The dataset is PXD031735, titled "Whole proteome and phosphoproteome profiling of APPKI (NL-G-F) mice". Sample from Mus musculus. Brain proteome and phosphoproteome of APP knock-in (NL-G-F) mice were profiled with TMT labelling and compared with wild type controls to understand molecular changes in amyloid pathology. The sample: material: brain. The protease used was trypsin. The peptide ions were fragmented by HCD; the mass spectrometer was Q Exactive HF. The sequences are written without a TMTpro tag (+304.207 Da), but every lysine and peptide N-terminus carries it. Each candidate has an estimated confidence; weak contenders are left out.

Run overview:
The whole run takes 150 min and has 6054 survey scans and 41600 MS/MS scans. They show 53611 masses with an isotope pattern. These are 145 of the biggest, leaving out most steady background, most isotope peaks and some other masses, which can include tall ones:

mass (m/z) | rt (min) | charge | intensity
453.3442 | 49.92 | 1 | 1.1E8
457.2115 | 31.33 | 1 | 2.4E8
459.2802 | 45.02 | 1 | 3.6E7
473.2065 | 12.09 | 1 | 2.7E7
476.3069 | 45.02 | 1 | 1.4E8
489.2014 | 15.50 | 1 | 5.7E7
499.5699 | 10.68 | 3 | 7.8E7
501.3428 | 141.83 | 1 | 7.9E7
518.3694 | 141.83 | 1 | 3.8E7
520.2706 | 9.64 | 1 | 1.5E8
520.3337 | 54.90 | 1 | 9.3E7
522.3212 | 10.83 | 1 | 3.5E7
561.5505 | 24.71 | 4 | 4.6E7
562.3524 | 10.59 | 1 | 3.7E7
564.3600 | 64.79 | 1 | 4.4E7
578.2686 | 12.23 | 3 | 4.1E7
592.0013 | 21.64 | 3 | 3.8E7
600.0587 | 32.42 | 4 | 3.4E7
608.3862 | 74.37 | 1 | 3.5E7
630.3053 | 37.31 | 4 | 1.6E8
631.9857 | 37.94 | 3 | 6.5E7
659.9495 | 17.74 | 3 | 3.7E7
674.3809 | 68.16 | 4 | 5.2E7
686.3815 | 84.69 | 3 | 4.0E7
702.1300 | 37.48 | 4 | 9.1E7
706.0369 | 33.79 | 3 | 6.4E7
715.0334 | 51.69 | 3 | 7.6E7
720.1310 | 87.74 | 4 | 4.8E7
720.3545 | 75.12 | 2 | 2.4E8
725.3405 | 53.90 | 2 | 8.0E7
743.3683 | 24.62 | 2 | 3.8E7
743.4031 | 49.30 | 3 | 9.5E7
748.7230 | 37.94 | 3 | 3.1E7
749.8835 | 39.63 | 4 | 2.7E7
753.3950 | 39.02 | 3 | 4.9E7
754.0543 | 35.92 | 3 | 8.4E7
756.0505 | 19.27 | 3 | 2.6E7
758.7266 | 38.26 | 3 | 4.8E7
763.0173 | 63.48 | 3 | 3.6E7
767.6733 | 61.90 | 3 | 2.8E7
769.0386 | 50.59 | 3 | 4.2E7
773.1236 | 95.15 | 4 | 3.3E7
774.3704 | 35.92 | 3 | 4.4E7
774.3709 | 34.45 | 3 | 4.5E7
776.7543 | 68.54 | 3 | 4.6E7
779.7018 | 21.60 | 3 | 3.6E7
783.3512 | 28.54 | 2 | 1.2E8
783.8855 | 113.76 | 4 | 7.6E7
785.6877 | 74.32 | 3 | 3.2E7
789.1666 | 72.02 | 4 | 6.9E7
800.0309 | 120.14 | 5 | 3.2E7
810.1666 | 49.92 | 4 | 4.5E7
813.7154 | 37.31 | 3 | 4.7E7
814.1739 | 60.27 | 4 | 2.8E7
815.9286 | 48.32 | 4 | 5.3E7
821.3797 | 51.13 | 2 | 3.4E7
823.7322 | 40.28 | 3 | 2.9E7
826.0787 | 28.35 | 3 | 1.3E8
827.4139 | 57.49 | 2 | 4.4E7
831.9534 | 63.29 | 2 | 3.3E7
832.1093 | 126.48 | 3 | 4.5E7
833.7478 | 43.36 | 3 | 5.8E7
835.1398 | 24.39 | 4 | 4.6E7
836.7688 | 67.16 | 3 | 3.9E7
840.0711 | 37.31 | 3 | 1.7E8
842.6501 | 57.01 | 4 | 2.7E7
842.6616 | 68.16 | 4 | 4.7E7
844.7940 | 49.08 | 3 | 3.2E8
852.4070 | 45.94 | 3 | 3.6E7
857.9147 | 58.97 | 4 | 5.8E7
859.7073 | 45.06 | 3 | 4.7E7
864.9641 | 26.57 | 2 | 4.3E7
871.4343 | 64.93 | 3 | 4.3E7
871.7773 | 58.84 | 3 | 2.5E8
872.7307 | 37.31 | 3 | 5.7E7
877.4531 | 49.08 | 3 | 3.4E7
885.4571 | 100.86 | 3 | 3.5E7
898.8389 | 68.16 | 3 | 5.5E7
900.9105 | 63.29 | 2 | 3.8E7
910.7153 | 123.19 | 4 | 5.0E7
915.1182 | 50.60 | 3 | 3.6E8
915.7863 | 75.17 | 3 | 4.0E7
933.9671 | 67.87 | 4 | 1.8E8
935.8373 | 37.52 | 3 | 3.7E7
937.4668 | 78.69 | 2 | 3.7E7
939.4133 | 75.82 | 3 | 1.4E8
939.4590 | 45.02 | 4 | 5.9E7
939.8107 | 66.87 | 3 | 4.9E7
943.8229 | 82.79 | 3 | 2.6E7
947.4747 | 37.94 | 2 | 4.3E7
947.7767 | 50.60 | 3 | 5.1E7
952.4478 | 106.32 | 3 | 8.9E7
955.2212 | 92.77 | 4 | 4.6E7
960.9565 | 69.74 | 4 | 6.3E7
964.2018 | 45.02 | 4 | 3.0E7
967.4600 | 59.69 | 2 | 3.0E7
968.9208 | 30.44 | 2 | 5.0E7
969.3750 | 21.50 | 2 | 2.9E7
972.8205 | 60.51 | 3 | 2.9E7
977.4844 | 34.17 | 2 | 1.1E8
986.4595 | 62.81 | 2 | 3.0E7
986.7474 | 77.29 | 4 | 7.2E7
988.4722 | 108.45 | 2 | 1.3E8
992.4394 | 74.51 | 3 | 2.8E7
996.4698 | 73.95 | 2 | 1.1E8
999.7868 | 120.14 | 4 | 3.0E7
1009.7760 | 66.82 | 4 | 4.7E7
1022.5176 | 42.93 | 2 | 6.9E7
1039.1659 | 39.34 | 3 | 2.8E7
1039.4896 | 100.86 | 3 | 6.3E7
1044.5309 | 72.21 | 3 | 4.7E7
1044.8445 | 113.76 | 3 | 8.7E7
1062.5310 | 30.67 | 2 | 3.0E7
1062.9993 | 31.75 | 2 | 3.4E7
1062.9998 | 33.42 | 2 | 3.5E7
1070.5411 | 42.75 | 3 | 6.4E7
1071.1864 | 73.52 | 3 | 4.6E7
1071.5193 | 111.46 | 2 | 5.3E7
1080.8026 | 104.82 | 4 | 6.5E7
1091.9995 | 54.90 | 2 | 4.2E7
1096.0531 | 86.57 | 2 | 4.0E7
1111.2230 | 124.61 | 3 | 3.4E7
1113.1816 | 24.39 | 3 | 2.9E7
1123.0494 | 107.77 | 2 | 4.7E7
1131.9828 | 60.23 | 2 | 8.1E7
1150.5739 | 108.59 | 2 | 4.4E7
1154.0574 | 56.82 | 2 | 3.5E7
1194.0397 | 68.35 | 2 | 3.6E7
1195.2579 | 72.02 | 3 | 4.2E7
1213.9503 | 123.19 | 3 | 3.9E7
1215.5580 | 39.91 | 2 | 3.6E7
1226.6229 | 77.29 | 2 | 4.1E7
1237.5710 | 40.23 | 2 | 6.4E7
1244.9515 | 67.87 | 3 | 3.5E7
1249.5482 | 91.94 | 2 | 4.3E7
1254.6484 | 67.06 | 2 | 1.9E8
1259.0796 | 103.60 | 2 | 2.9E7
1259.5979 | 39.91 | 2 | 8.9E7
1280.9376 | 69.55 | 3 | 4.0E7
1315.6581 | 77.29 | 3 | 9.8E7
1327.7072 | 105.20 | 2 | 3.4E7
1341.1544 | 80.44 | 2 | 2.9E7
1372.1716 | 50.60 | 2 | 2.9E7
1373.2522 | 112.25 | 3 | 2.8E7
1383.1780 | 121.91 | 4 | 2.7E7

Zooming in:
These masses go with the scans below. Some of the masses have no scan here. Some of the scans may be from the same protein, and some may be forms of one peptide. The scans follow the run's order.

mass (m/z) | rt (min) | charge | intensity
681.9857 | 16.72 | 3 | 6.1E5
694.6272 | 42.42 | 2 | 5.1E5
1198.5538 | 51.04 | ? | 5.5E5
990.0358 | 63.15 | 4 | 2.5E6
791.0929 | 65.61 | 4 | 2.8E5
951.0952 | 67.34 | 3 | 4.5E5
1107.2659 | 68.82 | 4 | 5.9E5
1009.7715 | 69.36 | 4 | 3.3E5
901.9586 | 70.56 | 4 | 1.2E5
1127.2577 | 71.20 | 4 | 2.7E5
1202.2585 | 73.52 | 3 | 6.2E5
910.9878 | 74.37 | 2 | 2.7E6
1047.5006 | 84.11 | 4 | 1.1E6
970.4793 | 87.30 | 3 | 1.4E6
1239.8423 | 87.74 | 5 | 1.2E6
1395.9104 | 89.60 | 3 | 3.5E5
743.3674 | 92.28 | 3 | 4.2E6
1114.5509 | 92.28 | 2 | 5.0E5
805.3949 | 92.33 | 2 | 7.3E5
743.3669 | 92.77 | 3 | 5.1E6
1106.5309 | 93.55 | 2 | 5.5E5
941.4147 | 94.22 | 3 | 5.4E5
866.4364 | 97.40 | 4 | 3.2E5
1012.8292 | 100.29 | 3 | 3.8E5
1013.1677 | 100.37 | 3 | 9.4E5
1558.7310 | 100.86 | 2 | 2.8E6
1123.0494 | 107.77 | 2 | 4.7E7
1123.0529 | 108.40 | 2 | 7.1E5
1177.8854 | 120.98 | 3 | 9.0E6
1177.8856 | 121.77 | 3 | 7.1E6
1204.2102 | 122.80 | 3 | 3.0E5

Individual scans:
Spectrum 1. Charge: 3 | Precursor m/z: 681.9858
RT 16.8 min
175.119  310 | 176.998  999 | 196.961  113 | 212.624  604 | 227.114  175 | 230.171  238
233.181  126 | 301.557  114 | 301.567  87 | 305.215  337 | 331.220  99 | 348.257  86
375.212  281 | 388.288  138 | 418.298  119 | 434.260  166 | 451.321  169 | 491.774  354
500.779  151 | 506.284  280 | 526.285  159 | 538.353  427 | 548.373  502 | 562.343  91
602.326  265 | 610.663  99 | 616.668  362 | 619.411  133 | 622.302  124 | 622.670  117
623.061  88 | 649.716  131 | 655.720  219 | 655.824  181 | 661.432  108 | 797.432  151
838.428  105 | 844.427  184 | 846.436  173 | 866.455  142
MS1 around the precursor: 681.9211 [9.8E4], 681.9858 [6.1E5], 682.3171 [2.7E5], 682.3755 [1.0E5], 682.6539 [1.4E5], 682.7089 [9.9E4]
Best candidate: LSRHS[+79.9663]DS[+79.9663]GSDSK
Match confidence: 0.85
Close rivals: LSRHS[+79.9663]DSGS[+79.9663]DSK [0.10]
Too few site-determining ions to place the modification firmly.
Annotation under the best match: y2+ 538.353, b6-H3PO4++ 491.774, intact tag 305.215, y1+ 451.321, b5-H3PO4++ 434.260, y5+ 797.432, y6-H3PO4+ 866.455, b1+ 418.298, b3+ 661.432, b3++ 331.220

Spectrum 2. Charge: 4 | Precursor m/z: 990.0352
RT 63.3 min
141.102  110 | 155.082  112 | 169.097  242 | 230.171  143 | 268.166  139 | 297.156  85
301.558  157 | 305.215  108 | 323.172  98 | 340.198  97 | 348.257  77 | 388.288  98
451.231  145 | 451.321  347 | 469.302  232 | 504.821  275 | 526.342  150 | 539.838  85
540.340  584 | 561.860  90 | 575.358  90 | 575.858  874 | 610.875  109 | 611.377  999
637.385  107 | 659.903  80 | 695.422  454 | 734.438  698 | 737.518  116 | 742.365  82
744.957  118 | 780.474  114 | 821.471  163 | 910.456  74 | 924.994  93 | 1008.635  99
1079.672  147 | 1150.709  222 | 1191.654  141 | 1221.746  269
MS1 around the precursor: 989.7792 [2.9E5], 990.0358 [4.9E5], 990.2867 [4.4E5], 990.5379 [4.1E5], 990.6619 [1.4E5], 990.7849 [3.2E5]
Best candidate: KAEAAAAPAVAPGPAQPGHVS[+79.9663]PTPATTSPGEK with an M+1 precursor
Match confidence: 0.60
Close rivals: KAEAAAAPAVAPGPAQPGHVSPT[+79.9663]PATTSPGEK with an M+1 precursor [0.35]
Too few site-determining ions to place the modification firmly.
Annotation under the best match: b7++ 611.377, b6++ 575.858, y4+ 734.438, b5++ 540.340, b9++ 695.422, y1+ 451.321, b4++ 504.821, b7+ 1221.746, internal AP 169.097, b3++ 469.302, b6+ 1150.709, y5+ 821.471, b5+ 1079.672, internal PGPAQ 451.231, y9+ 1191.654, internal PAV 268.166, b10++ 744.957, b1+ 737.518, b11++ 780.474, internal PG 155.082, internal AP-CO 141.102, intact tag 305.215, y3+ 637.385, b4+ 1008.635, internal APGP 323.172, y16-H3PO4++ 924.994, internal PAQ 297.156, b8++ 659.903

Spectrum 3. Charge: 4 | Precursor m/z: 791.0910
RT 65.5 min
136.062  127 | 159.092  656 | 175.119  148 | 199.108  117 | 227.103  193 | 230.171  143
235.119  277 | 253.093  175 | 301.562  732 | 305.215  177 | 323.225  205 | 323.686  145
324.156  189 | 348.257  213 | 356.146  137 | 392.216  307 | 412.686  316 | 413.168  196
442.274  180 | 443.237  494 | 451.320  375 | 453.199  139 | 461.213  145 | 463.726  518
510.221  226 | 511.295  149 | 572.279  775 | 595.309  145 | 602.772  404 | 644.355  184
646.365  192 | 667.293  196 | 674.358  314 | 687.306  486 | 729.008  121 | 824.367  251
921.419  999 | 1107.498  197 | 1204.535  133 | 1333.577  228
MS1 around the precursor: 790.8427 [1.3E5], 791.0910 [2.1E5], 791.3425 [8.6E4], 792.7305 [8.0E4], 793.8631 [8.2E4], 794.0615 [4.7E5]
Best candidate: HS[+79.9663]YHDYDEPPEEGLWPHDEGGPGR with an M+1 precursor
Match confidence: 0.99
Annotation: y9+ 921.419, y6+ 572.279, imm(W) 159.092, b5-H3PO4++ 463.726, y5+ 443.237, y7+ 687.306, b7-H3PO4++ 602.772, y8++ 412.686, b3-H3PO4+ 674.358, internal PH 235.119, y8+ 824.367, b8-H3PO4+ 1333.577, internal PPEEG 510.221, y10+ 1107.498, b8-H3PO4++ 667.293, internal PEEG 413.168, internal EP 227.103, internal EPP 324.156, b1+ 442.274, intact tag 305.215, internal HD 253.093, b2-H3PO4+ 511.295, y1+ 175.119, y9++ 461.213, internal EPPE 453.199, internal PEE 356.146, b7-H3PO4+ 1204.535, internal EP-CO 199.108

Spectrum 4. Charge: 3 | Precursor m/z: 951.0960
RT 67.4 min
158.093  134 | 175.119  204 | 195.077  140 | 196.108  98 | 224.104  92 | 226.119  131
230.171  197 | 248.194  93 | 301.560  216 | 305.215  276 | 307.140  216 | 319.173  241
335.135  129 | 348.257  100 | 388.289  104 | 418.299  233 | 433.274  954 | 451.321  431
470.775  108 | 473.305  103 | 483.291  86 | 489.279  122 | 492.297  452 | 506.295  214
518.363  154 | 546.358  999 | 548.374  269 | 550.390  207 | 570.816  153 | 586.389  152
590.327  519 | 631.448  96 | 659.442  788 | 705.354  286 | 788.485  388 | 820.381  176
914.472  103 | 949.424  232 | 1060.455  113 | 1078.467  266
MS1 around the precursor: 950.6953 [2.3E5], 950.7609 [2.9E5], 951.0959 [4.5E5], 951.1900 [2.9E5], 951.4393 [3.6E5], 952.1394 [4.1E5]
Best candidate: QILEM[+15.9949]S[+79.9663]AEEDNLEEDDTAVSGR
Match confidence: 0.90
Annotation: b2+ 546.358, b1+ 433.274, b3+ 659.442, y6+ 590.327, b4+ 788.485, y7+ 705.354, intact tag 305.215, y10+ 1078.467, y3+ 319.173, y9+ 949.424, y1+ 175.119, y8+ 820.381, a2+ 518.363, y1-NH3+ 158.093, y5+ 489.279, y10-H2O+ 1060.455, a3+ 631.448

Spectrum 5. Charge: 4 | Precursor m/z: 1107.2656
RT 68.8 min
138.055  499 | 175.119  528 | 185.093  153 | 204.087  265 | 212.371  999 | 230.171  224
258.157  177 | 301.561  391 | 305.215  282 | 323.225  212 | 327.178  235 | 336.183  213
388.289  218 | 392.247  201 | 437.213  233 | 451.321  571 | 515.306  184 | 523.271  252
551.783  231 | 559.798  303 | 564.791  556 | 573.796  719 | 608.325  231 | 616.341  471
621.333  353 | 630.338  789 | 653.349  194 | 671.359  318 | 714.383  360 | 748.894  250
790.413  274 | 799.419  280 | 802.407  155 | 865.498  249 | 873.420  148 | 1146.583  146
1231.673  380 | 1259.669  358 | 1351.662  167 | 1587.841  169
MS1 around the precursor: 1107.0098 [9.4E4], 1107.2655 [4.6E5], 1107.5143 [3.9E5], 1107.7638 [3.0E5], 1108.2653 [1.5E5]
Best candidate: SRGEHSSTLPASTPSYTSGTSPTSLSSLEEDSDSS[+79.9663]PSRR with an M+1 precursor
Match confidence: 0.50
Close rivals: SRGEHSSTLPASTPSYTSGTSPTSLSSLEEDSDS[+79.9663]SPSRR with an M+1 precursor [0.10]
Too few site-determining ions to place the modification firmly.
Annotation under the best match: b9++ 630.338, b8++ 573.796, b8-H2O++ 564.791, y1+ 175.119, a9+ 1231.673, b11++ 714.383, b9+ 1259.669, b9-H2O++ 621.333, y6-H3PO4+ 671.359, intact tag 305.215, b13-H2O++ 799.419, b7++ 523.271, b12-H2O++ 748.894, y8-H3PO4++ 437.213, y6-H3PO4++ 336.183, b1+ 392.247, y4+ 515.306, y4++ 258.157, internal PS 185.093, y8-H3PO4+ 873.420, b8+ 1146.583

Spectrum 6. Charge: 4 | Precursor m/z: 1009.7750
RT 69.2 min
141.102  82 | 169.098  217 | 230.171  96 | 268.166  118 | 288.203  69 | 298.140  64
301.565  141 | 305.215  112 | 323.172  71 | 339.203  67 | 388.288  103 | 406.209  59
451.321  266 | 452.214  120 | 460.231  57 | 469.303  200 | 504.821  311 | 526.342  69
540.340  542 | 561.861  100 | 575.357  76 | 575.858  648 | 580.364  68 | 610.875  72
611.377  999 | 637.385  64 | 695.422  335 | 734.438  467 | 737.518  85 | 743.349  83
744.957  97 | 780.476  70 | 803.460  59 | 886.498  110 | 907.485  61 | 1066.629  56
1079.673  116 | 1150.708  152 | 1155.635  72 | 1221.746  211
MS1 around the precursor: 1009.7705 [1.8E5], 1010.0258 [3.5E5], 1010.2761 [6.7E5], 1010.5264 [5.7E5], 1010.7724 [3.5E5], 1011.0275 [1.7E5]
Best candidate: KAEAAAAPAVAPGPAQPGHVS[+79.9663]PTPATTS[+79.9663]PGEK
Match confidence: 0.50
Close rivals: KAEAAAAPAVAPGPAQPGHVSPT[+79.9663]PATTS[+79.9663]PGEK [0.25]; KAEAAAAPAVAPGPAQPGHVSPTPATT[+79.9663]S[+79.9663]PGEK [0.05]
Too few site-determining ions to place the modification firmly.
Annotation under the best match: b7++ 611.377, b6++ 575.858, b5++ 540.340, y4+ 734.438, b9++ 695.422, b4++ 504.821, y1+ 451.321, internal AP 169.098, b7+ 1221.746, b3++ 469.303, b6+ 1150.708, internal PAV 268.166, b5+ 1079.673, intact tag 305.215, b10++ 744.957, b1+ 737.518, internal AP-CO 141.102, internal APGP 323.172, b11++ 780.476, y2+ 580.364, internal APAV 339.203, y3+ 637.385, y5-H3PO4+ 803.460

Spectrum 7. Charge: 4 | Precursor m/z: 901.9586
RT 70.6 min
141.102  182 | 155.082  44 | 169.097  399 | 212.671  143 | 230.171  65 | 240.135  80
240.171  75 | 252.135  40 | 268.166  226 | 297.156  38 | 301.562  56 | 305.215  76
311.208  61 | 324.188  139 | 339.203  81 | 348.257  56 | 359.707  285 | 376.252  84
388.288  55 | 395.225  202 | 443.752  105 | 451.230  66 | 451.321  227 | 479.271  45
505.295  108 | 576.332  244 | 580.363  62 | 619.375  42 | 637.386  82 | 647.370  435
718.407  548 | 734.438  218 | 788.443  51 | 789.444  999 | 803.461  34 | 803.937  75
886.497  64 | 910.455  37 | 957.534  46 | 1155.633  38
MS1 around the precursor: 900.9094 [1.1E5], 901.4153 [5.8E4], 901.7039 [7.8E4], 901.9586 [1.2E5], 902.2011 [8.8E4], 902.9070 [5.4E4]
Best candidate: AEAAAAPAVAPGPAQPGHVS[+79.9663]PTPATTS[+79.9663]PGEK with an M+1 precursor
Match confidence: 0.40
Close rivals: AEAAAAPAVAPGPAQPGHVSPT[+79.9663]PATTS[+79.9663]PGEK with an M+1 precursor [0.25]; AEAAAAPAVAPGPAQPGHVSPTPATT[+79.9663]S[+79.9663]PGEK with an M+1 precursor [0.05]; AEAAAAPAVAPGPAQPGHVSPTPAT[+79.9663]TS[+79.9663]PGEK with an M+1 precursor [0.05]
Too few site-determining ions to place the modification firmly.
Annotation under the best match: b6+ 789.444, b5+ 718.407, b4+ 647.370, internal AP 169.097, b3+ 576.332, y1+ 451.321, internal PAV 268.166, y4+ 734.438, internal AP-CO 141.102, b2+ 505.295, b1+ 376.252, y3+ 637.386, internal APAV 339.203, internal AAP 240.135, intact tag 305.215, internal PGPAQ 451.230, b7+ 886.497, y2+ 580.363, a1+ 348.257, b8+ 957.534, internal PG 155.082, y3-H2O+ 619.375, internal PGP 252.135, internal PAQ 297.156, y5-H3PO4+ 803.461

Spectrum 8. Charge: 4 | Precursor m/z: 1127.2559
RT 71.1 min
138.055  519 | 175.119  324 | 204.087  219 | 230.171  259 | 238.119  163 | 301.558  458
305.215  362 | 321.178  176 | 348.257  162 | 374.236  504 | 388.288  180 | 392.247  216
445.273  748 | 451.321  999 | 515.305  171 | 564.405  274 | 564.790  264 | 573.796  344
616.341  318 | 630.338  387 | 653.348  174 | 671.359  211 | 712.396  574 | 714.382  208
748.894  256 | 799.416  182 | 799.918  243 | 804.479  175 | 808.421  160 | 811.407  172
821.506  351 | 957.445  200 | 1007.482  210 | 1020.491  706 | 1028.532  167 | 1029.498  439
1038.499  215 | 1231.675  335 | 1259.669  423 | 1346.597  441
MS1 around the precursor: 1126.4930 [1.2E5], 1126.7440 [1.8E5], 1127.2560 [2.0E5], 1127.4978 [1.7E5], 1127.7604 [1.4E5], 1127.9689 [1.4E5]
Best candidate: SRGEHSSTLPASTPS[+79.9663]YTSGTSPTSLSSLEEDSDSS[+79.9663]PSRR with an M+1 precursor
Match confidence: 0.20
Close rivals: SRGEHSSTLPASTPS[+79.9663]YTSGTSPTSLSSLEEDSDS[+79.9663]SPSRR with an M+1 precursor [0.10]; SRGEHSSTLPASTPSY[+79.9663]TSGTSPTSLSSLEEDSDSS[+79.9663]PSRR with an M+1 precursor [0.05]
Too few site-determining ions to place the modification firmly.
Annotation under the best match: b9+ 1259.669, b9++ 630.338, intact tag 305.215, b8++ 573.796, a9+ 1231.675, y1+ 175.119, b8-H2O++ 564.790, b12-H2O++ 748.894, b13-H2O++ isotope 799.918, b1+ 392.247, y6-H3PO4+ 671.359, b11++ 714.382, b13-H2O++ 799.416, y4+ 515.305, b13++ 808.421

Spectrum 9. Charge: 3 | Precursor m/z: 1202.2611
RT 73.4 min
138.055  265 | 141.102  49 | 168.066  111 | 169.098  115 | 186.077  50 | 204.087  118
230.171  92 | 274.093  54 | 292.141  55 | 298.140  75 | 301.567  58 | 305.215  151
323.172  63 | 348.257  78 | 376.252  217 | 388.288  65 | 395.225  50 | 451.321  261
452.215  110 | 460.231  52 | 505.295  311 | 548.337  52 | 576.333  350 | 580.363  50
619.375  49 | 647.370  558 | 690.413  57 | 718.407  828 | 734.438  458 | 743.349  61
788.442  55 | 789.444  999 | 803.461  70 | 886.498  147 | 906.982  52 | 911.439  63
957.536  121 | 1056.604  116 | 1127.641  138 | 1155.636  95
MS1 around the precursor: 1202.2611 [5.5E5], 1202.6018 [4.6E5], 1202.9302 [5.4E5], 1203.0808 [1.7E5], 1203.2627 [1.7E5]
Best candidate: AEAAAAPAVAPGPAQPGHVS[+79.9663]PTPATTS[+79.9663]PGEK with an M+1 precursor
Match confidence: 0.55
Close rivals: AEAAAAPAVAPGPAQPGHVSPT[+79.9663]PATTS[+79.9663]PGEK with an M+1 precursor [0.20]; AEAAAAPAVAPGPAQPGHVSPTPATT[+79.9663]S[+79.9663]PGEK with an M+1 precursor [0.05]; AEAAAAPAVAPGPAQPGHVSPTPAT[+79.9663]TS[+79.9663]PGEK with an M+1 precursor [0.05]
Too few site-determining ions to place the modification firmly.
Annotation under the best match: b6+ 789.444, b5+ 718.407, b4+ 647.370, y4+ 734.438, b3+ 576.333, b2+ 505.295, y1+ 451.321, b1+ 376.252, intact tag 305.215, b7+ 886.498, b10+ 1127.641, b8+ 957.536, b9+ 1056.604, internal AP 169.098, a1+ 348.257, y5-H3PO4+ 803.461, internal APGP 323.172, a5+ 690.413, internal PGH 292.141, a3+ 548.337, y2+ 580.363, internal AP-CO 141.102, y3-H2O+ 619.375

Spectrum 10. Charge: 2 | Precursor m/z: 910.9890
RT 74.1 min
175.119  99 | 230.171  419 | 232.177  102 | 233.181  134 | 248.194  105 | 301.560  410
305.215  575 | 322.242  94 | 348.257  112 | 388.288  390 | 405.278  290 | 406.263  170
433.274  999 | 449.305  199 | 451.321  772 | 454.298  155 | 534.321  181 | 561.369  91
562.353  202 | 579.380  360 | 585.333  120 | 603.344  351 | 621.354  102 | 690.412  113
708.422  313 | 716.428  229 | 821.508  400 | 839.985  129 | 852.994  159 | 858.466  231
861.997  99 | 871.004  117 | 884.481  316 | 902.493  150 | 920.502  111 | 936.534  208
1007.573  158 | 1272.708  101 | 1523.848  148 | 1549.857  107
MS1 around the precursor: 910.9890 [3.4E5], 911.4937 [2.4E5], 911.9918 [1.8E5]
Best candidate: QTS[+79.9663]LADLEQK
Match confidence: 0.99
Annotation: b1+ 433.274, y1+ 451.321, intact tag 305.215, y4+ 821.508, y2+ 579.380, b3-H3PO4+ 603.344, y3+ 708.422, a1+ 405.278, b4-H3PO4+ 716.428, y5+ 936.534, y2-NH3+ 562.353, b2+ 534.321, y6+ 1007.573, b6-H3PO4+ 902.493, y3-H2O+ 690.412, p-H3PO4++ 861.997, y2-H2O+ 561.369

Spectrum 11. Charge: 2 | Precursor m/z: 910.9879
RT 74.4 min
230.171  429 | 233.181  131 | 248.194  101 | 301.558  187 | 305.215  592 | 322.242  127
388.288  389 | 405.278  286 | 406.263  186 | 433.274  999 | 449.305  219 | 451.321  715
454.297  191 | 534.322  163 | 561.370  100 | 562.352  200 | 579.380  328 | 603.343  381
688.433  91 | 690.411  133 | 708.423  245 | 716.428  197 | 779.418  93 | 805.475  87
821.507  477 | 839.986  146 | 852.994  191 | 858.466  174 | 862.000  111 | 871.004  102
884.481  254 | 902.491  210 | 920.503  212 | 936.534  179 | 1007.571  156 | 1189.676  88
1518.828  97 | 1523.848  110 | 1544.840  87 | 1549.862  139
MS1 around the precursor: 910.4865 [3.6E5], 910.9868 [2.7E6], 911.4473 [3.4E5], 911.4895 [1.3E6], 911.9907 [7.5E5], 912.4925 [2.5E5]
Same precursor as scan 10 and at about the same time. Recurring here: scan 10's b1+, b2+, y1+, y2+, y3+, y4+, y5+ and y6+.
Best candidate: QTS[+79.9663]LADLEQK
Match confidence: 0.99
Annotation: b1+ 433.274, y1+ 451.321, intact tag 305.215, y4+ 821.507, b3-H3PO4+ 603.343, y2+ 579.380, a1+ 405.278, y3+ 708.423, b6-H3PO4+ 902.491, y2-NH3+ 562.352, b4-H3PO4+ 716.428, y5+ 936.534, b2+ 534.322, y6+ 1007.571, y3-H2O+ 690.411, p-H3PO4++ 862.000, y2-H2O+ 561.370, y8-H3PO4+ 1189.676

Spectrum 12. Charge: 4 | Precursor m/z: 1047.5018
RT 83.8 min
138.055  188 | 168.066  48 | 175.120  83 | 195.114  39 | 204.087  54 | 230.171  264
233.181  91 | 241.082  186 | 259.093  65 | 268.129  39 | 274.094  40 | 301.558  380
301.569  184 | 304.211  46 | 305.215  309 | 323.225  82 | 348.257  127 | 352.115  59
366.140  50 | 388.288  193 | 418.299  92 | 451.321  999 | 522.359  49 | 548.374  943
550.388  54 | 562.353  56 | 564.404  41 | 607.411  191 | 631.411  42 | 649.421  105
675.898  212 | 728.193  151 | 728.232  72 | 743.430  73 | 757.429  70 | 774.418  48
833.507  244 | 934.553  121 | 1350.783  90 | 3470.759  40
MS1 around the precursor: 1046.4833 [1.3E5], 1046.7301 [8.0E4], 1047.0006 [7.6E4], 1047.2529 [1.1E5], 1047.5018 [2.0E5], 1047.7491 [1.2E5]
Best candidate: no reliable match

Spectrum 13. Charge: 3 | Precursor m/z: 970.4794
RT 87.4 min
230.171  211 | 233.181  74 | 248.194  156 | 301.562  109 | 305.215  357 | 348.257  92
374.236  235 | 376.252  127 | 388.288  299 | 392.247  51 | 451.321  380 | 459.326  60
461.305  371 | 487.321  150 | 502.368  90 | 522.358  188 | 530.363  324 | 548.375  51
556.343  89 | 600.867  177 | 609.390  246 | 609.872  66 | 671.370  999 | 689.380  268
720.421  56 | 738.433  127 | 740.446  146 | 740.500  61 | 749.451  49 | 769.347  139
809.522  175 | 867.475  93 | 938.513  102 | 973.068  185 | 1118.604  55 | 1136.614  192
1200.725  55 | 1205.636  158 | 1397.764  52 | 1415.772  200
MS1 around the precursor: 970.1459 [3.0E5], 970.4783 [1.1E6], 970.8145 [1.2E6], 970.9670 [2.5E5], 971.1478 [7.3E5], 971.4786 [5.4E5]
Best candidate: S[+79.9663]LS[+79.9663]DPKPLS[+79.9663]PTAEESAK
Match confidence: 0.95
Annotation: y1+ 451.321, intact tag 305.215, y3+ 609.390, y11-H3PO4+ 1415.772, y8+ 1136.614, y2+ 522.358, y13-H3PO4++ 973.068, y9-H3PO4+ 1205.636, b2-H3PO4+ 487.321, b4-H3PO4+ 769.347, y4+ 738.433, y6+ 938.513, y5+ 867.475, internal PKPL 740.500, y4-H2O+ 720.421, y8-H2O+ 1118.604

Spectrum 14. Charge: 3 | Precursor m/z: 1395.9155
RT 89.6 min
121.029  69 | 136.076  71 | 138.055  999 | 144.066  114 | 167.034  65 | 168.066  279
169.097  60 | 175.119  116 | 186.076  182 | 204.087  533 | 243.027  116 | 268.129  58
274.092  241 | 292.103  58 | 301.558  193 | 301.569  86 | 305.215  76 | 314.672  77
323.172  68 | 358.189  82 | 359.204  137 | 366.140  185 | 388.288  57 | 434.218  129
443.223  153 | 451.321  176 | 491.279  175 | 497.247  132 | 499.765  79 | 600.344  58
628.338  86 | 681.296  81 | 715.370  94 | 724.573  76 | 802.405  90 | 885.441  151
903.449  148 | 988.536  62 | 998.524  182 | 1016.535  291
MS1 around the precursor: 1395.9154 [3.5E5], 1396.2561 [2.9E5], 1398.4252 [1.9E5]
Best candidate: not identified

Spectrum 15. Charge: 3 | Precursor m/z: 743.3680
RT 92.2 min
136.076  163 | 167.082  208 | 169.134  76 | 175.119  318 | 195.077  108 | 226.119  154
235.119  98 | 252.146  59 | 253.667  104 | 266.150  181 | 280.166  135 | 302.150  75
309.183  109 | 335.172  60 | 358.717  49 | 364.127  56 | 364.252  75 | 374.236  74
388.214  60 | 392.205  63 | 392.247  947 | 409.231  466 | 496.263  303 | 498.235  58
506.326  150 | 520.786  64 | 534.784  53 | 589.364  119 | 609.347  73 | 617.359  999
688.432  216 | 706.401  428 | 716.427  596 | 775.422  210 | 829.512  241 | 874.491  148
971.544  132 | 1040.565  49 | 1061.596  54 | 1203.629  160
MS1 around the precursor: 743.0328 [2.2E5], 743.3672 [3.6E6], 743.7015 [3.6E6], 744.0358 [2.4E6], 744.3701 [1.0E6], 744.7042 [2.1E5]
Best candidate: SPQVLYS[+79.9663]PVS[+79.9663]PLSPHR
Match confidence: 0.98
Annotation: b3+ 617.359, b1+ 392.247, b4+ 716.427, y3+ 409.231, y6+ 706.401, y1+ 175.119, y4+ 496.263, b5+ 829.512, a4+ 688.432, y7-H3PO4+ 775.422, imm(Y) 136.076, internal PQ 226.119, y8-H3PO4+ 874.491, y9-H3PO4+ 971.544, a3+ 589.364, internal PH 235.119, a1+ 364.252, y5+ 609.347, y3-NH3+ 392.205, y7-H3PO4++ 388.214, internal S[+79.9663]PV 364.127, b7-H3PO4+ 1061.596

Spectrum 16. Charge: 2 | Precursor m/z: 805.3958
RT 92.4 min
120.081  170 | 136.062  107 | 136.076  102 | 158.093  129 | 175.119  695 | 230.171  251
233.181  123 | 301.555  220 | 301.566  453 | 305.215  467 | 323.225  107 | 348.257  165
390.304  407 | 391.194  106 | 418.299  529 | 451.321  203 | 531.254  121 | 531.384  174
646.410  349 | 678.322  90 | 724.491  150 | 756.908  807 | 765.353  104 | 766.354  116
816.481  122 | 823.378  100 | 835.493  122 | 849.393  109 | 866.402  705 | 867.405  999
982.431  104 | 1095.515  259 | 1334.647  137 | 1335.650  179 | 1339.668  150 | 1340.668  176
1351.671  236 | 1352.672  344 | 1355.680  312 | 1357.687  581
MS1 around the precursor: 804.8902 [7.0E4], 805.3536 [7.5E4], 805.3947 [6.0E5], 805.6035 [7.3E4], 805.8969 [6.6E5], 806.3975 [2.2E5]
Best candidate: LLDTSFAS[+79.9663]SER
Match confidence: 0.90
Close rivals: LLDTSFASS[+79.9663]ER [0.05]
Too few site-determining ions to place the modification firmly.
Annotation under the best match: y8-H3PO4+ 866.402, y1+ 175.119, b1+ 418.299, intact tag 305.215, a1+ 390.304, b3+ 646.410, b2+ 531.384, imm(F) 120.081, y1-NH3+ 158.093, b5-H2O+ 816.481, y5-H3PO4+ 531.254, y3+ 391.194, y7-H3PO4+ 765.353, y6-H3PO4+ 678.322

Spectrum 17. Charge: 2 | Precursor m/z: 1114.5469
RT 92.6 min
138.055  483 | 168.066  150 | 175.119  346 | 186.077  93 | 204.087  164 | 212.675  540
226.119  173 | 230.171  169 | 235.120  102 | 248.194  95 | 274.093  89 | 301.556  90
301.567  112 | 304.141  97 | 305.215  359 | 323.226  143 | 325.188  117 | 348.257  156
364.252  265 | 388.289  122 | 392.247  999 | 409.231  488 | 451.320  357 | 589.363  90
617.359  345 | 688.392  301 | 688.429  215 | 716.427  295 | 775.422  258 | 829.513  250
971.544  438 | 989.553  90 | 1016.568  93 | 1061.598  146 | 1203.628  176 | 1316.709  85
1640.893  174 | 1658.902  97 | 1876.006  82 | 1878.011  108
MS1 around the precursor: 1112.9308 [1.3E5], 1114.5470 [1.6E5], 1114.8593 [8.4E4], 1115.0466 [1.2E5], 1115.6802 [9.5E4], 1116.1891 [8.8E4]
Same neutral mass as scan 15, in a different charge state and at about the same time. A modification may sit on another residue here, which would move the fragments between the two sites. The peaks in common include that scan's b1+, b3+, b4+, b5+, y1+ and y3+.
Best candidate: SPQVLYS[+79.9663]PVSPLS[+79.9663]PHR
Match confidence: 0.98
Annotation: b1+ 392.247, y3+ 409.231, y9-H3PO4+ 971.544, intact tag 305.215, y1+ 175.119, b3+ 617.359, y6-H3PO4+ 688.392, b4+ 716.427, a1+ 364.252, y7-H3PO4+ 775.422, b5+ 829.513, a4+ 688.429, internal PQ 226.119, b7-H3PO4+ 1061.598, internal PQV 325.188, internal PH 235.120, a3+ 589.363

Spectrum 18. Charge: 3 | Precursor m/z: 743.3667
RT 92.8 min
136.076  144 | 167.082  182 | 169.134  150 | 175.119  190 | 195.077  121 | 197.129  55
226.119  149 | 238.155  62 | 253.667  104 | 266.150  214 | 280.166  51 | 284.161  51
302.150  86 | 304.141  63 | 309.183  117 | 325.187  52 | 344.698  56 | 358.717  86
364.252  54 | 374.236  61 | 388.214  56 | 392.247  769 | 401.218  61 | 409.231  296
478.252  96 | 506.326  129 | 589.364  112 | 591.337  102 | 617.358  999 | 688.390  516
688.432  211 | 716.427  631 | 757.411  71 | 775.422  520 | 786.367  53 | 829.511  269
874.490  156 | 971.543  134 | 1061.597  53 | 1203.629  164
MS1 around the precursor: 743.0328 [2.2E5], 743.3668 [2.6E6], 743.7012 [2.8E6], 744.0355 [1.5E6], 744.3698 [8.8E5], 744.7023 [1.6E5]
The same neutral mass as scan 17, in a different charge state and at about the same time. The peaks in common include scan 17's b1+, b3+, b4+, b5+, y1+ and y3+.
Best candidate: SPQVLYS[+79.9663]PVSPLS[+79.9663]PHR
Match confidence: 0.98
Annotation: b3+ 617.358, b1+ 392.247, b4+ 716.427, y7-H3PO4+ 775.422, y6-H3PO4+ 688.390, y3+ 409.231, b5+ 829.511, internal PVS-H2O 266.150, a4+ 688.432, y1+ 175.119, y8-H3PO4+ 874.490, internal PV-CO 169.134, internal PQ 226.119, imm(Y) 136.076, y9-H3PO4+ 971.543, a3+ 589.364, y5-H3PO4+ 591.337, y4-H3PO4+ 478.252, y6-H3PO4++ 344.698, y7-H3PO4++ 388.214, internal PV 197.129, a1+ 364.252, y6+ 786.367, b7-H3PO4+ 1061.597, internal PQV 325.187, internal PVS 284.161

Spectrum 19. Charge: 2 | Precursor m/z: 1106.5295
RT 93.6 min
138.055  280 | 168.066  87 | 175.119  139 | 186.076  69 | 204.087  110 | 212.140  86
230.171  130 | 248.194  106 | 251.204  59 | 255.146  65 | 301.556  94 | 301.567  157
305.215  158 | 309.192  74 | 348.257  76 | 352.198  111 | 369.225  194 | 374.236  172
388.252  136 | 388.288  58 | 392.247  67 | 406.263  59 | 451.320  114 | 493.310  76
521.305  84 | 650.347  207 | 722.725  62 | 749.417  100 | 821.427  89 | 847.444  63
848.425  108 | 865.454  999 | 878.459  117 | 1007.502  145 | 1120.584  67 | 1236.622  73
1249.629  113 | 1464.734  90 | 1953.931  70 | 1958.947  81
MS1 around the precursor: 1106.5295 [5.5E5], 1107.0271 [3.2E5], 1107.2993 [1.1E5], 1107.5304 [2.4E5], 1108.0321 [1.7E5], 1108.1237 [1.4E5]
Best candidate: S[+79.9663]FEVEEIEPPNSTPPR
Match confidence: 0.99
Annotation: y8+ 865.454, b3-H3PO4+ 650.347, y3+ 369.225, intact tag 305.215, b6-H3PO4+ 1007.502, y1+ 175.119, b5-H3PO4+ 878.459, b8-H3PO4+ 1249.629, y3-NH3+ 352.198, y8-NH3+ 848.425, b4-H3PO4+ 749.417, y13+ 1464.734, b2-H3PO4+ 521.305, y11+ 1236.622, b7-H3PO4+ 1120.584, y2-NH3+ 255.146, y8-H2O+ 847.444

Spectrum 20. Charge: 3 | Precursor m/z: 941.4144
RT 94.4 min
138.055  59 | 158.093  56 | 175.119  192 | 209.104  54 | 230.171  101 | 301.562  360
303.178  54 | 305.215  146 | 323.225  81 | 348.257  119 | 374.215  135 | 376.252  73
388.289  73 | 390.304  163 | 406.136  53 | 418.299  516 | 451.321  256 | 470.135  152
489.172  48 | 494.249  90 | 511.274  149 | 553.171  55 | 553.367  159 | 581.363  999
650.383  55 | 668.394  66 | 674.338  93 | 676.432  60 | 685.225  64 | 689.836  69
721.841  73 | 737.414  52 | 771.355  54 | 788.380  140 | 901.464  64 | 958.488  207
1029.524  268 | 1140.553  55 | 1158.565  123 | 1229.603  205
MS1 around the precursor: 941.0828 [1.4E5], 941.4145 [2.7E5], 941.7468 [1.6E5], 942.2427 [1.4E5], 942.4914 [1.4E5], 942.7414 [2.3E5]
Best candidate: LYSS[+79.9663]M[+15.9949]S[+79.9663]DTNLAEAGLNYHAQR with an M+1 precursor
Match confidence: 0.45
Close rivals: LYSS[+79.9663]M[+15.9949]SDT[+79.9663]NLAEAGLNYHAQR with an M+1 precursor [0.30]; LYSSM[+15.9949]S[+79.9663]DT[+79.9663]NLAEAGLNYHAQR with an M+1 precursor [0.15]
Too few site-determining ions to place the modification firmly.
Annotation under the best match: b2+ 581.363, b1+ 418.299, y9+ 1029.524, y8+ 958.488, y11+ 1229.603, y1+ 175.119, a1+ 390.304, a2+ 553.367, y4+ 511.274, intact tag 305.215, y6+ 788.380, y3+ 374.215, y10+ 1158.565, y5+ 674.338, y4-NH3+ 494.249, b3+ 668.394, y7+ 901.464, y1-NH3+ 158.093, b3-H2O+ 650.383, y10-H2O+ 1140.553, y2+ 303.178, internal HA 209.104, y6-NH3+ 771.355, b4-H3PO4+ 737.414

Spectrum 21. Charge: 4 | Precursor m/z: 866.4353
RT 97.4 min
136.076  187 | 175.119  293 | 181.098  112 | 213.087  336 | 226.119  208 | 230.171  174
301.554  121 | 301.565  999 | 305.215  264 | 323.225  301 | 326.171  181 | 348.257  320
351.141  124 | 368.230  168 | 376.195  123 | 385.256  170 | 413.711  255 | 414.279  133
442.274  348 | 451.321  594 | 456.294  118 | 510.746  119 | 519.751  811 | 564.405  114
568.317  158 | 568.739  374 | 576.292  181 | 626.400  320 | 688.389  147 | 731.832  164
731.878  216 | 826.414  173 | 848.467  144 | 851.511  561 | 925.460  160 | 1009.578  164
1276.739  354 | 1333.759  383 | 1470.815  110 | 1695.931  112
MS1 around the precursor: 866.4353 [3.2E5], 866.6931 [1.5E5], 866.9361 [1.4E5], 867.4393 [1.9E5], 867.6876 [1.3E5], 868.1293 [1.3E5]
Best candidate: HGS[+79.9663]GSGGPDLVQYQPQHGPGLSAPQGLAPLR
Match confidence: 0.55
Close rivals: HGSGS[+79.9663]GGPDLVQYQPQHGPGLSAPQGLAPLR [0.45]
Too few site-determining ions to place the modification firmly.
Annotation under the best match: b9-H3PO4++ 519.751, y8+ 851.511, y14+ 1333.759, b9++ 568.739, y13+ 1276.739, b1+ 442.274, internal PD 213.087, y6+ 626.400, y1+ 175.119, intact tag 305.215, b7-H3PO4++ 413.711, internal QP 226.119, imm(Y) 136.076, b10-H3PO4++ 576.292, internal PDL 326.171, b7-H3PO4+ 826.414, y3+ 385.256, y3-NH3+ 368.230, y10+ 1009.578, b3-H3PO4+ 568.317, y17++ 848.467, a1+ 414.279, y4+ 456.294, y17+ 1695.931, y15+ 1470.815

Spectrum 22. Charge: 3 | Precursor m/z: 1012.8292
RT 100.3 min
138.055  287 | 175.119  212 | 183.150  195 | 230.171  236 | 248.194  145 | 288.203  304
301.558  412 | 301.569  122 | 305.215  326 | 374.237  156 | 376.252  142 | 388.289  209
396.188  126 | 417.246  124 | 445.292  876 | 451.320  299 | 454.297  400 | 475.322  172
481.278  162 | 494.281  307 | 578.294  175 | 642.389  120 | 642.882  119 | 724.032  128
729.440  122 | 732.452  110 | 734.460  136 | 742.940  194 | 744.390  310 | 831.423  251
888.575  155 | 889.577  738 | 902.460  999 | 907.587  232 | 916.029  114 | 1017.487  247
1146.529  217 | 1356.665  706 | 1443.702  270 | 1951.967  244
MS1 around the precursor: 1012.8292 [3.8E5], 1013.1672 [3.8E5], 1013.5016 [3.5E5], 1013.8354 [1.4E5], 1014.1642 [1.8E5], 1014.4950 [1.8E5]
Best candidate: SKT[+79.9663]PPS[+79.9663]NLSPIEDASPTEELR
Match confidence: 0.30
Close rivals: S[+79.9663]KTPPS[+79.9663]NLSPIEDASPTEELR [0.20]; S[+79.9663]KT[+79.9663]PPSNLSPIEDASPTEELR [0.15]; SKT[+79.9663]PPSNLS[+79.9663]PIEDASPTEELR [0.15]
Too few site-determining ions to place the modification firmly.
Annotation under the best match: y8+ 902.460, y12+ 1356.665, b3-H3PO4++ 454.297, intact tag 305.215, y6+ 744.390, b3-H2O++ 494.281, y2+ 288.203, y13+ 1443.702, y7+ 831.423, y9+ 1017.487, b3-H3PO4+ 907.587, y10+ 1146.529, y1+ 175.119, y3+ 417.246

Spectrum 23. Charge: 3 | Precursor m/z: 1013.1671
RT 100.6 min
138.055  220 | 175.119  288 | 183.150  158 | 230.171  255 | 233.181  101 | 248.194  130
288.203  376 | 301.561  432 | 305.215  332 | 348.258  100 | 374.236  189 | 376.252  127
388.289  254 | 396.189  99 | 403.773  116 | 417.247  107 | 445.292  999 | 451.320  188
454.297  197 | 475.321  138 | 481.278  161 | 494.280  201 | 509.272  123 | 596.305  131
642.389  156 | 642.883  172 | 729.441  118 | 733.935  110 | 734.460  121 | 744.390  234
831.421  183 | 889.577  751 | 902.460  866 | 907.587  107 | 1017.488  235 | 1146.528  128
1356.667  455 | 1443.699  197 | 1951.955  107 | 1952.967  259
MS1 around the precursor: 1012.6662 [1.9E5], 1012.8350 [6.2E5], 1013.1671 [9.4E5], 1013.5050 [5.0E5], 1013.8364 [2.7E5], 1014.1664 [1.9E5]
Best candidate: S[+79.9663]KTPPS[+79.9663]NLSPIEDASPTEELR with an M+1 precursor
Match confidence: 0.45
Close rivals: S[+79.9663]KT[+79.9663]PPSNLSPIEDASPTEELR with an M+1 precursor [0.30]; S[+79.9663]KTPPSNLS[+79.9663]PIEDASPTEELR with an M+1 precursor [0.15]
Too few site-determining ions to place the modification firmly.
Annotation under the best match: y8+ 902.460, y12+ 1356.667, y2+ 288.203, intact tag 305.215, y1+ 175.119, y9+ 1017.488, y6+ 744.390, b3-H2O++ 494.280, y13+ 1443.699, b3-H3PO4++ 454.297, y7+ 831.421, y10+ 1146.528, b2-H3PO4++ 403.773, y3+ 417.247, b3-H3PO4+ 907.587

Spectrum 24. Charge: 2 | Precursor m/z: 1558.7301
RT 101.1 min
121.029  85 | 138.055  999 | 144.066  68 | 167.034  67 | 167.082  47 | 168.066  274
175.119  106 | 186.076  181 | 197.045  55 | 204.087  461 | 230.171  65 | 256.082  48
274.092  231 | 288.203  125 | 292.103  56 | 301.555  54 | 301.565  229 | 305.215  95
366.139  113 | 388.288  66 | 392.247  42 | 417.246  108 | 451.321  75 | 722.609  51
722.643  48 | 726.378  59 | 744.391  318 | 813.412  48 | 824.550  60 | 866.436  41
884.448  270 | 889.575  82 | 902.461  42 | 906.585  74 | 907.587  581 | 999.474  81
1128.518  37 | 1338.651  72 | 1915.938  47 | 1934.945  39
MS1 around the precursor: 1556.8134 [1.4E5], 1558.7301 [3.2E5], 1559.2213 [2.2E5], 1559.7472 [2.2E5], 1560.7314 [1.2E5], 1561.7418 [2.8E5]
Best candidate: SKT[+79.9663]PPSNLS[+79.9663]PIEDAS[+79.9663]PTEELR
Match confidence: 0.65
Close rivals: SKT[+79.9663]PPS[+79.9663]NLSPIEDAS[+79.9663]PTEELR [0.20]; SKTPPS[+79.9663]NLS[+79.9663]PIEDAS[+79.9663]PTEELR [0.15]
Too few site-determining ions to place the modification firmly.
Annotation under the best match: b3-H3PO4+ 907.587, y6+ 744.391, y8-H3PO4+ 884.448, y2+ 288.203, y3+ 417.246, y1+ 175.119, intact tag 305.215, y9-H3PO4+ 999.474, y12-H3PO4+ 1338.651, b2+ 824.550, y6-H2O+ 726.378, y7-H3PO4+ 813.412, b1+ 392.247, y10-H3PO4+ 1128.518

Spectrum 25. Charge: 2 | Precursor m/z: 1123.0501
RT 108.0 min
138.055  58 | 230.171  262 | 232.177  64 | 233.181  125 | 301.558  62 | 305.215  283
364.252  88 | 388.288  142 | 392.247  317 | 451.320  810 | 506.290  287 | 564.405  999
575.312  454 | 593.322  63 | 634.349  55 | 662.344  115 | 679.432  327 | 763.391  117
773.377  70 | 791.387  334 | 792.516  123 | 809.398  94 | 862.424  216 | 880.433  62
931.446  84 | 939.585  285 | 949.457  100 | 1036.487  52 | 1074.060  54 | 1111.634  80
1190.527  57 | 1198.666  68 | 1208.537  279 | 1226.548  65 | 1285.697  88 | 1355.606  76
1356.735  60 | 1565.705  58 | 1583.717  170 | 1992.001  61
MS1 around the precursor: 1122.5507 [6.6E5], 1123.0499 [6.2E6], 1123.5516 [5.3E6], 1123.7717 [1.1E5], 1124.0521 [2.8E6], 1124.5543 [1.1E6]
Best candidate: SNSS[+79.9663]EASSGDFLDLK
Match confidence: 0.70
Close rivals: SNSSEAS[+79.9663]SGDFLDLK [0.20]; SNS[+79.9663]SEASSGDFLDLK [0.10]
Too few site-determining ions to place the modification firmly.
Annotation under the best match: y2+ 564.405, y1+ 451.320, b3-H2O+ 575.312, b5-H3PO4+ 791.387, y3+ 679.432, b1+ 392.247, b2+ 506.290, y5+ 939.585, intact tag 305.215, b10-H3PO4+ 1208.537, b6-H3PO4+ 862.424, b13-H3PO4+ 1583.717, y4+ 792.516, b4-H3PO4+ 662.344, b7-H3PO4+ 949.457, a1+ 364.252, y9+ 1285.697, y7+ 1111.634, b11-H3PO4+ 1355.606, y8+ 1198.666, b3+ 593.322, y10+ 1356.735, y9-H2O++ 634.349, p-H3PO4++ 1074.060, b8-H3PO4+ 1036.487

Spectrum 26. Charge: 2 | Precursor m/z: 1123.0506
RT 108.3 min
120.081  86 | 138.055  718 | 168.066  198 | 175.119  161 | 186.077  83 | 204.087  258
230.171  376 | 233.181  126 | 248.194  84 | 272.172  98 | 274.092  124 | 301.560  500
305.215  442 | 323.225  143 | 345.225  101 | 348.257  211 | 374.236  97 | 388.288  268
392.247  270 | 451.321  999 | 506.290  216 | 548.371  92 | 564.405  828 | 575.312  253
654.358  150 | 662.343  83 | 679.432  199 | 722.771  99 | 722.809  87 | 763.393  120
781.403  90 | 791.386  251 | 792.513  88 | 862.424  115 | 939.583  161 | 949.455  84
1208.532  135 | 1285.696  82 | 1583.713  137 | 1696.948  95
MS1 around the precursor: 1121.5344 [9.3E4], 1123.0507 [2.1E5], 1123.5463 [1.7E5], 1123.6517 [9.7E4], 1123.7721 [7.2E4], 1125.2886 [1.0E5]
Best candidate: SNS[+79.9663]SEASSGDFLDLK
Match confidence: 0.75
Close rivals: SNSS[+79.9663]EASSGDFLDLK [0.20]
Too few site-determining ions to place the modification firmly.
Annotation under the best match: y1+ 451.321, y2+ 564.405, intact tag 305.215, b1+ 392.247, b3-H3PO4+ 575.312, b5-H3PO4+ 791.386, b2+ 506.290, y3+ 679.432, y5+ 939.583, b13-H3PO4+ 1583.713, b10-H3PO4+ 1208.532, b6-H3PO4+ 862.424, y4+ 792.513, imm(F) 120.081, b7-H3PO4+ 949.455, b4-H3PO4+ 662.343, y9+ 1285.696

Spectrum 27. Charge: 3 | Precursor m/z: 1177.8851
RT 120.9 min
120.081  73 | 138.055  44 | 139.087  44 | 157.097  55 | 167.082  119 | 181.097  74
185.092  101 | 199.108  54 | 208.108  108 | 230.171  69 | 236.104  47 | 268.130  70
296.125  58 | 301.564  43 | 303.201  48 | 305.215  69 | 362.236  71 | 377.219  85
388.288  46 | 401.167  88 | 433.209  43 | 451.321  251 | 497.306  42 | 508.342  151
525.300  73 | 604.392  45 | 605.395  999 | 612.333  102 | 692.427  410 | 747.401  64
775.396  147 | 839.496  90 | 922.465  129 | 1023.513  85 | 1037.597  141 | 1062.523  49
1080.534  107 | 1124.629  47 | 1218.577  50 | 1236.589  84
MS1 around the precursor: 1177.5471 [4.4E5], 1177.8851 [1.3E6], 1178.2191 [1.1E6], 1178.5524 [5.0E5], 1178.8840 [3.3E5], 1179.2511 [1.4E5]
Best candidate: GYSYFTGSS[+79.9663]PPLS[+79.9663]PSTPSESPTFSPGK with an M+1 precursor
Match confidence: 0.35
Close rivals: GYSYFTGSS[+79.9663]PPLSPST[+79.9663]PSESPTFSPGK with an M+1 precursor [0.20]; GYSYFTGSS[+79.9663]PPLSPS[+79.9663]TPSESPTFSPGK with an M+1 precursor [0.05]; GYSYFTGS[+79.9663]SPPLS[+79.9663]PSTPSESPTFSPGK with an M+1 precursor [0.05]
Too few site-determining ions to place the modification firmly.
Annotation under the best match: y3+ 605.395, y4+ 692.427, y1+ 451.321, y2+ 508.342, b4+ 775.396, y7+ 1037.597, b5+ 922.465, internal PS-H2O 167.082, b7+ 1080.534, b3+ 612.333, internal PS 185.092, y5+ 839.496, internal PSES 401.167, b6+ 1023.513, b9-H3PO4+ 1236.589, internal TP-H2O 181.097, b2+ 525.300, imm(F) 120.081, b1+ 362.236, intact tag 305.215, a4+ 747.401, internal PS-CO 157.097, internal TP 199.108, b7-H2O+ 1062.523, y3++ 303.201, y8+ 1124.629, internal SPTF 433.209, a2+ 497.306

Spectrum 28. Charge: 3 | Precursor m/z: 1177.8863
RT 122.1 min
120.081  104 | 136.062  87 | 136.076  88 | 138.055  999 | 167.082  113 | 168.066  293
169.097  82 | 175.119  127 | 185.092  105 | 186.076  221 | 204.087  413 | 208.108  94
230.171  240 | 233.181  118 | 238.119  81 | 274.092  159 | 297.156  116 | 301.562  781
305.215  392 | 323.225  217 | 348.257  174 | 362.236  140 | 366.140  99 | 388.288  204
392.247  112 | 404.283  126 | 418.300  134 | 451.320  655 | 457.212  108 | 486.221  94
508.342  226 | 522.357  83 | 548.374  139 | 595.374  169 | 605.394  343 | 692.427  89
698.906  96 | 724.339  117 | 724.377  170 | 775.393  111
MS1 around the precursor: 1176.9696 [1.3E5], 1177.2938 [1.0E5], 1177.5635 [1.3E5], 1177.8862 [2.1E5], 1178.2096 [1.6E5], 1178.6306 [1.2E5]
Best candidate: no reliable match

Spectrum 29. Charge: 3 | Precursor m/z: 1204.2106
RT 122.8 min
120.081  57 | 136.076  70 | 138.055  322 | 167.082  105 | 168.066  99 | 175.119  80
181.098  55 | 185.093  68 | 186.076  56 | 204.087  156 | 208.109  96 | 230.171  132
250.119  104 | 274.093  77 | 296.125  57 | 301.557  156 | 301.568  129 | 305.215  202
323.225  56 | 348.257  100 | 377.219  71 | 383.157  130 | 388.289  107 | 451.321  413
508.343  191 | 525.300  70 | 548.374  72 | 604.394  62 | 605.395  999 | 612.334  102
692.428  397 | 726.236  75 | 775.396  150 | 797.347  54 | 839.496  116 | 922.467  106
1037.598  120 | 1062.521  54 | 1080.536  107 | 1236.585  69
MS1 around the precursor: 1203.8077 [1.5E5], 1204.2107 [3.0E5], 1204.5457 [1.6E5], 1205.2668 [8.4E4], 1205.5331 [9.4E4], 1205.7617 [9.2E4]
Best candidate: GYSYFTGSS[+79.9663]PPLSPSTPS[+79.9663]ES[+79.9663]PTFSPGK
Match confidence: 0.25
Close rivals: GYSYFTGSS[+79.9663]PPLS[+79.9663]PSTPS[+79.9663]ESPTFSPGK [0.20]; GYSYFTGSS[+79.9663]PPLSPST[+79.9663]PS[+79.9663]ESPTFSPGK [0.15]; GYSYFTGSS[+79.9663]PPLSPS[+79.9663]TPS[+79.9663]ESPTFSPGK [0.05]
Too few site-determining ions to place the modification firmly.
Annotation under the best match: y3+ 605.395, y1+ 451.321, y4+ 692.428, intact tag 305.215, y2+ 508.343, b4+ 775.396, y7+ 1037.598, y5+ 839.496, b7+ 1080.536, b5+ 922.467, internal SP-H2O 167.082, b3+ 612.334, imm(Y) 136.076, b2+ 525.300, b9-H3PO4+ 1236.585, internal SP 185.093, imm(F) 120.081, b7-H2O+ 1062.521

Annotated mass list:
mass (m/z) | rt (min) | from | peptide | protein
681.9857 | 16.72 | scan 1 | LSRHS[+79.9663]DS[+79.9663]GSDSK (site uncertain) | Bsn
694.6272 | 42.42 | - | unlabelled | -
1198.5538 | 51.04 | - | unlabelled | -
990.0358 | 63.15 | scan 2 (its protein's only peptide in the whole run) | KAEAAAAPAVAPGPAQPGHVS[+79.9663]PTPATTSPGEK with an M+1 precursor (site uncertain) | Numbl (rests on one peptide)
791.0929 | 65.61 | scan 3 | HS[+79.9663]YHDYDEPPEEGLWPHDEGGPGR with an M+1 precursor | Bsn
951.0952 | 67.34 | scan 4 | QILEM[+15.9949]S[+79.9663]AEEDNLEEDDTAVSGR | Bsn
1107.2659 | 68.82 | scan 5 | SRGEHSSTLPASTPSYTSGTSPTSLSSLEEDSDSS[+79.9663]PSRR with an M+1 precursor (uncertain) | Bsn, if the peptide is right
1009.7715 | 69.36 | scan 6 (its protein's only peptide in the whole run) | KAEAAAAPAVAPGPAQPGHVS[+79.9663]PTPATTS[+79.9663]PGEK (uncertain) | Numbl, if the peptide is right (rests on one peptide)
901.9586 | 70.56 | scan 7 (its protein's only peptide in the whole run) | AEAAAAPAVAPGPAQPGHVS[+79.9663]PTPATTS[+79.9663]PGEK with an M+1 precursor (only a guess) | Numbl, if the peptide is right (rests on one peptide)
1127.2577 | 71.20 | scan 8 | SRGEHSSTLPASTPS[+79.9663]YTSGTSPTSLSSLEEDSDSS[+79.9663]PSRR with an M+1 precursor (only a guess) | Bsn, if the peptide is right
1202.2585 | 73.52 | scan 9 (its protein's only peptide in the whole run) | AEAAAAPAVAPGPAQPGHVS[+79.9663]PTPATTS[+79.9663]PGEK with an M+1 precursor (site uncertain) | Numbl (rests on one peptide)
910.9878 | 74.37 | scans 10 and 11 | QTS[+79.9663]LADLEQK | Bsn
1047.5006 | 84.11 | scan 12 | unlabelled | -
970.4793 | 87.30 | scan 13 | S[+79.9663]LS[+79.9663]DPKPLS[+79.9663]PTAEESAK | Bsn
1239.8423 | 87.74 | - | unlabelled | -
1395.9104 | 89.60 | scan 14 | unlabelled | -
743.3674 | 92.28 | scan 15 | SPQVLYS[+79.9663]PVS[+79.9663]PLSPHR | Bsn
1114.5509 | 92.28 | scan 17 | SPQVLYS[+79.9663]PVSPLS[+79.9663]PHR | Bsn
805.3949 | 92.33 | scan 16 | LLDTSFAS[+79.9663]SER (site uncertain) | Bsn
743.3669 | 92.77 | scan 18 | SPQVLYS[+79.9663]PVSPLS[+79.9663]PHR | Bsn
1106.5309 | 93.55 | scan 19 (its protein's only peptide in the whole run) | S[+79.9663]FEVEEIEPPNSTPPR | Septin9 (rests on one peptide)
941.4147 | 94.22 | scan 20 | LYSS[+79.9663]M[+15.9949]S[+79.9663]DTNLAEAGLNYHAQR with an M+1 precursor (site uncertain) | Bsn
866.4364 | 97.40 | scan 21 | HGS[+79.9663]GSGGPDLVQYQPQHGPGLSAPQGLAPLR (site uncertain) | Bsn
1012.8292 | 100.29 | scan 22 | SKT[+79.9663]PPS[+79.9663]NLSPIEDASPTEELR (only a guess) | Bsn, if the peptide is right
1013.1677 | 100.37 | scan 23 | S[+79.9663]KTPPS[+79.9663]NLSPIEDASPTEELR with an M+1 precursor (site uncertain) | Bsn
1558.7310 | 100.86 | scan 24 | SKT[+79.9663]PPSNLS[+79.9663]PIEDAS[+79.9663]PTEELR (site uncertain) | Bsn
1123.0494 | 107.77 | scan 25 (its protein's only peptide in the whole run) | SNSS[+79.9663]EASSGDFLDLK (site uncertain) | Jpt1 (rests on one peptide)
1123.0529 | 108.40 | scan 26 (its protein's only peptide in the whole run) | SNS[+79.9663]SEASSGDFLDLK (site uncertain) | Jpt1 (rests on one peptide)
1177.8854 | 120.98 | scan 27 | GYSYFTGSS[+79.9663]PPLS[+79.9663]PSTPSESPTFSPGK with an M+1 precursor (only a guess) | Bsn, if the peptide is right
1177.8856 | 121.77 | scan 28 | unlabelled | -
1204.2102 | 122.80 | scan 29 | GYSYFTGSS[+79.9663]PPLSPSTPS[+79.9663]ES[+79.9663]PTFSPGK (only a guess) | Bsn, if the peptide is right

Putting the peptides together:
- Scans 1, 3, 4, 10, 11, 13, 15, 16, 17, 18, 20, 21, 23 and 24: 10 peptides of Protein bassoon (Bsn, O88737). These scans cover residues 860-881, 1100-1120, 1985-2005, 2120-2150, 2641-2652, 2799-2825, 2858-2874, 3156-3165 and 3623-3646 of its 3942 residues. Scans 5, 8, 22, 27 and 29 may belong here too.
- Scans 2 and 9: 2 peptides of Numb-like protein (Numbl, O08919). These scans cover residues 243-274 of its 604 residues. Scans 6 and 7 may belong here too.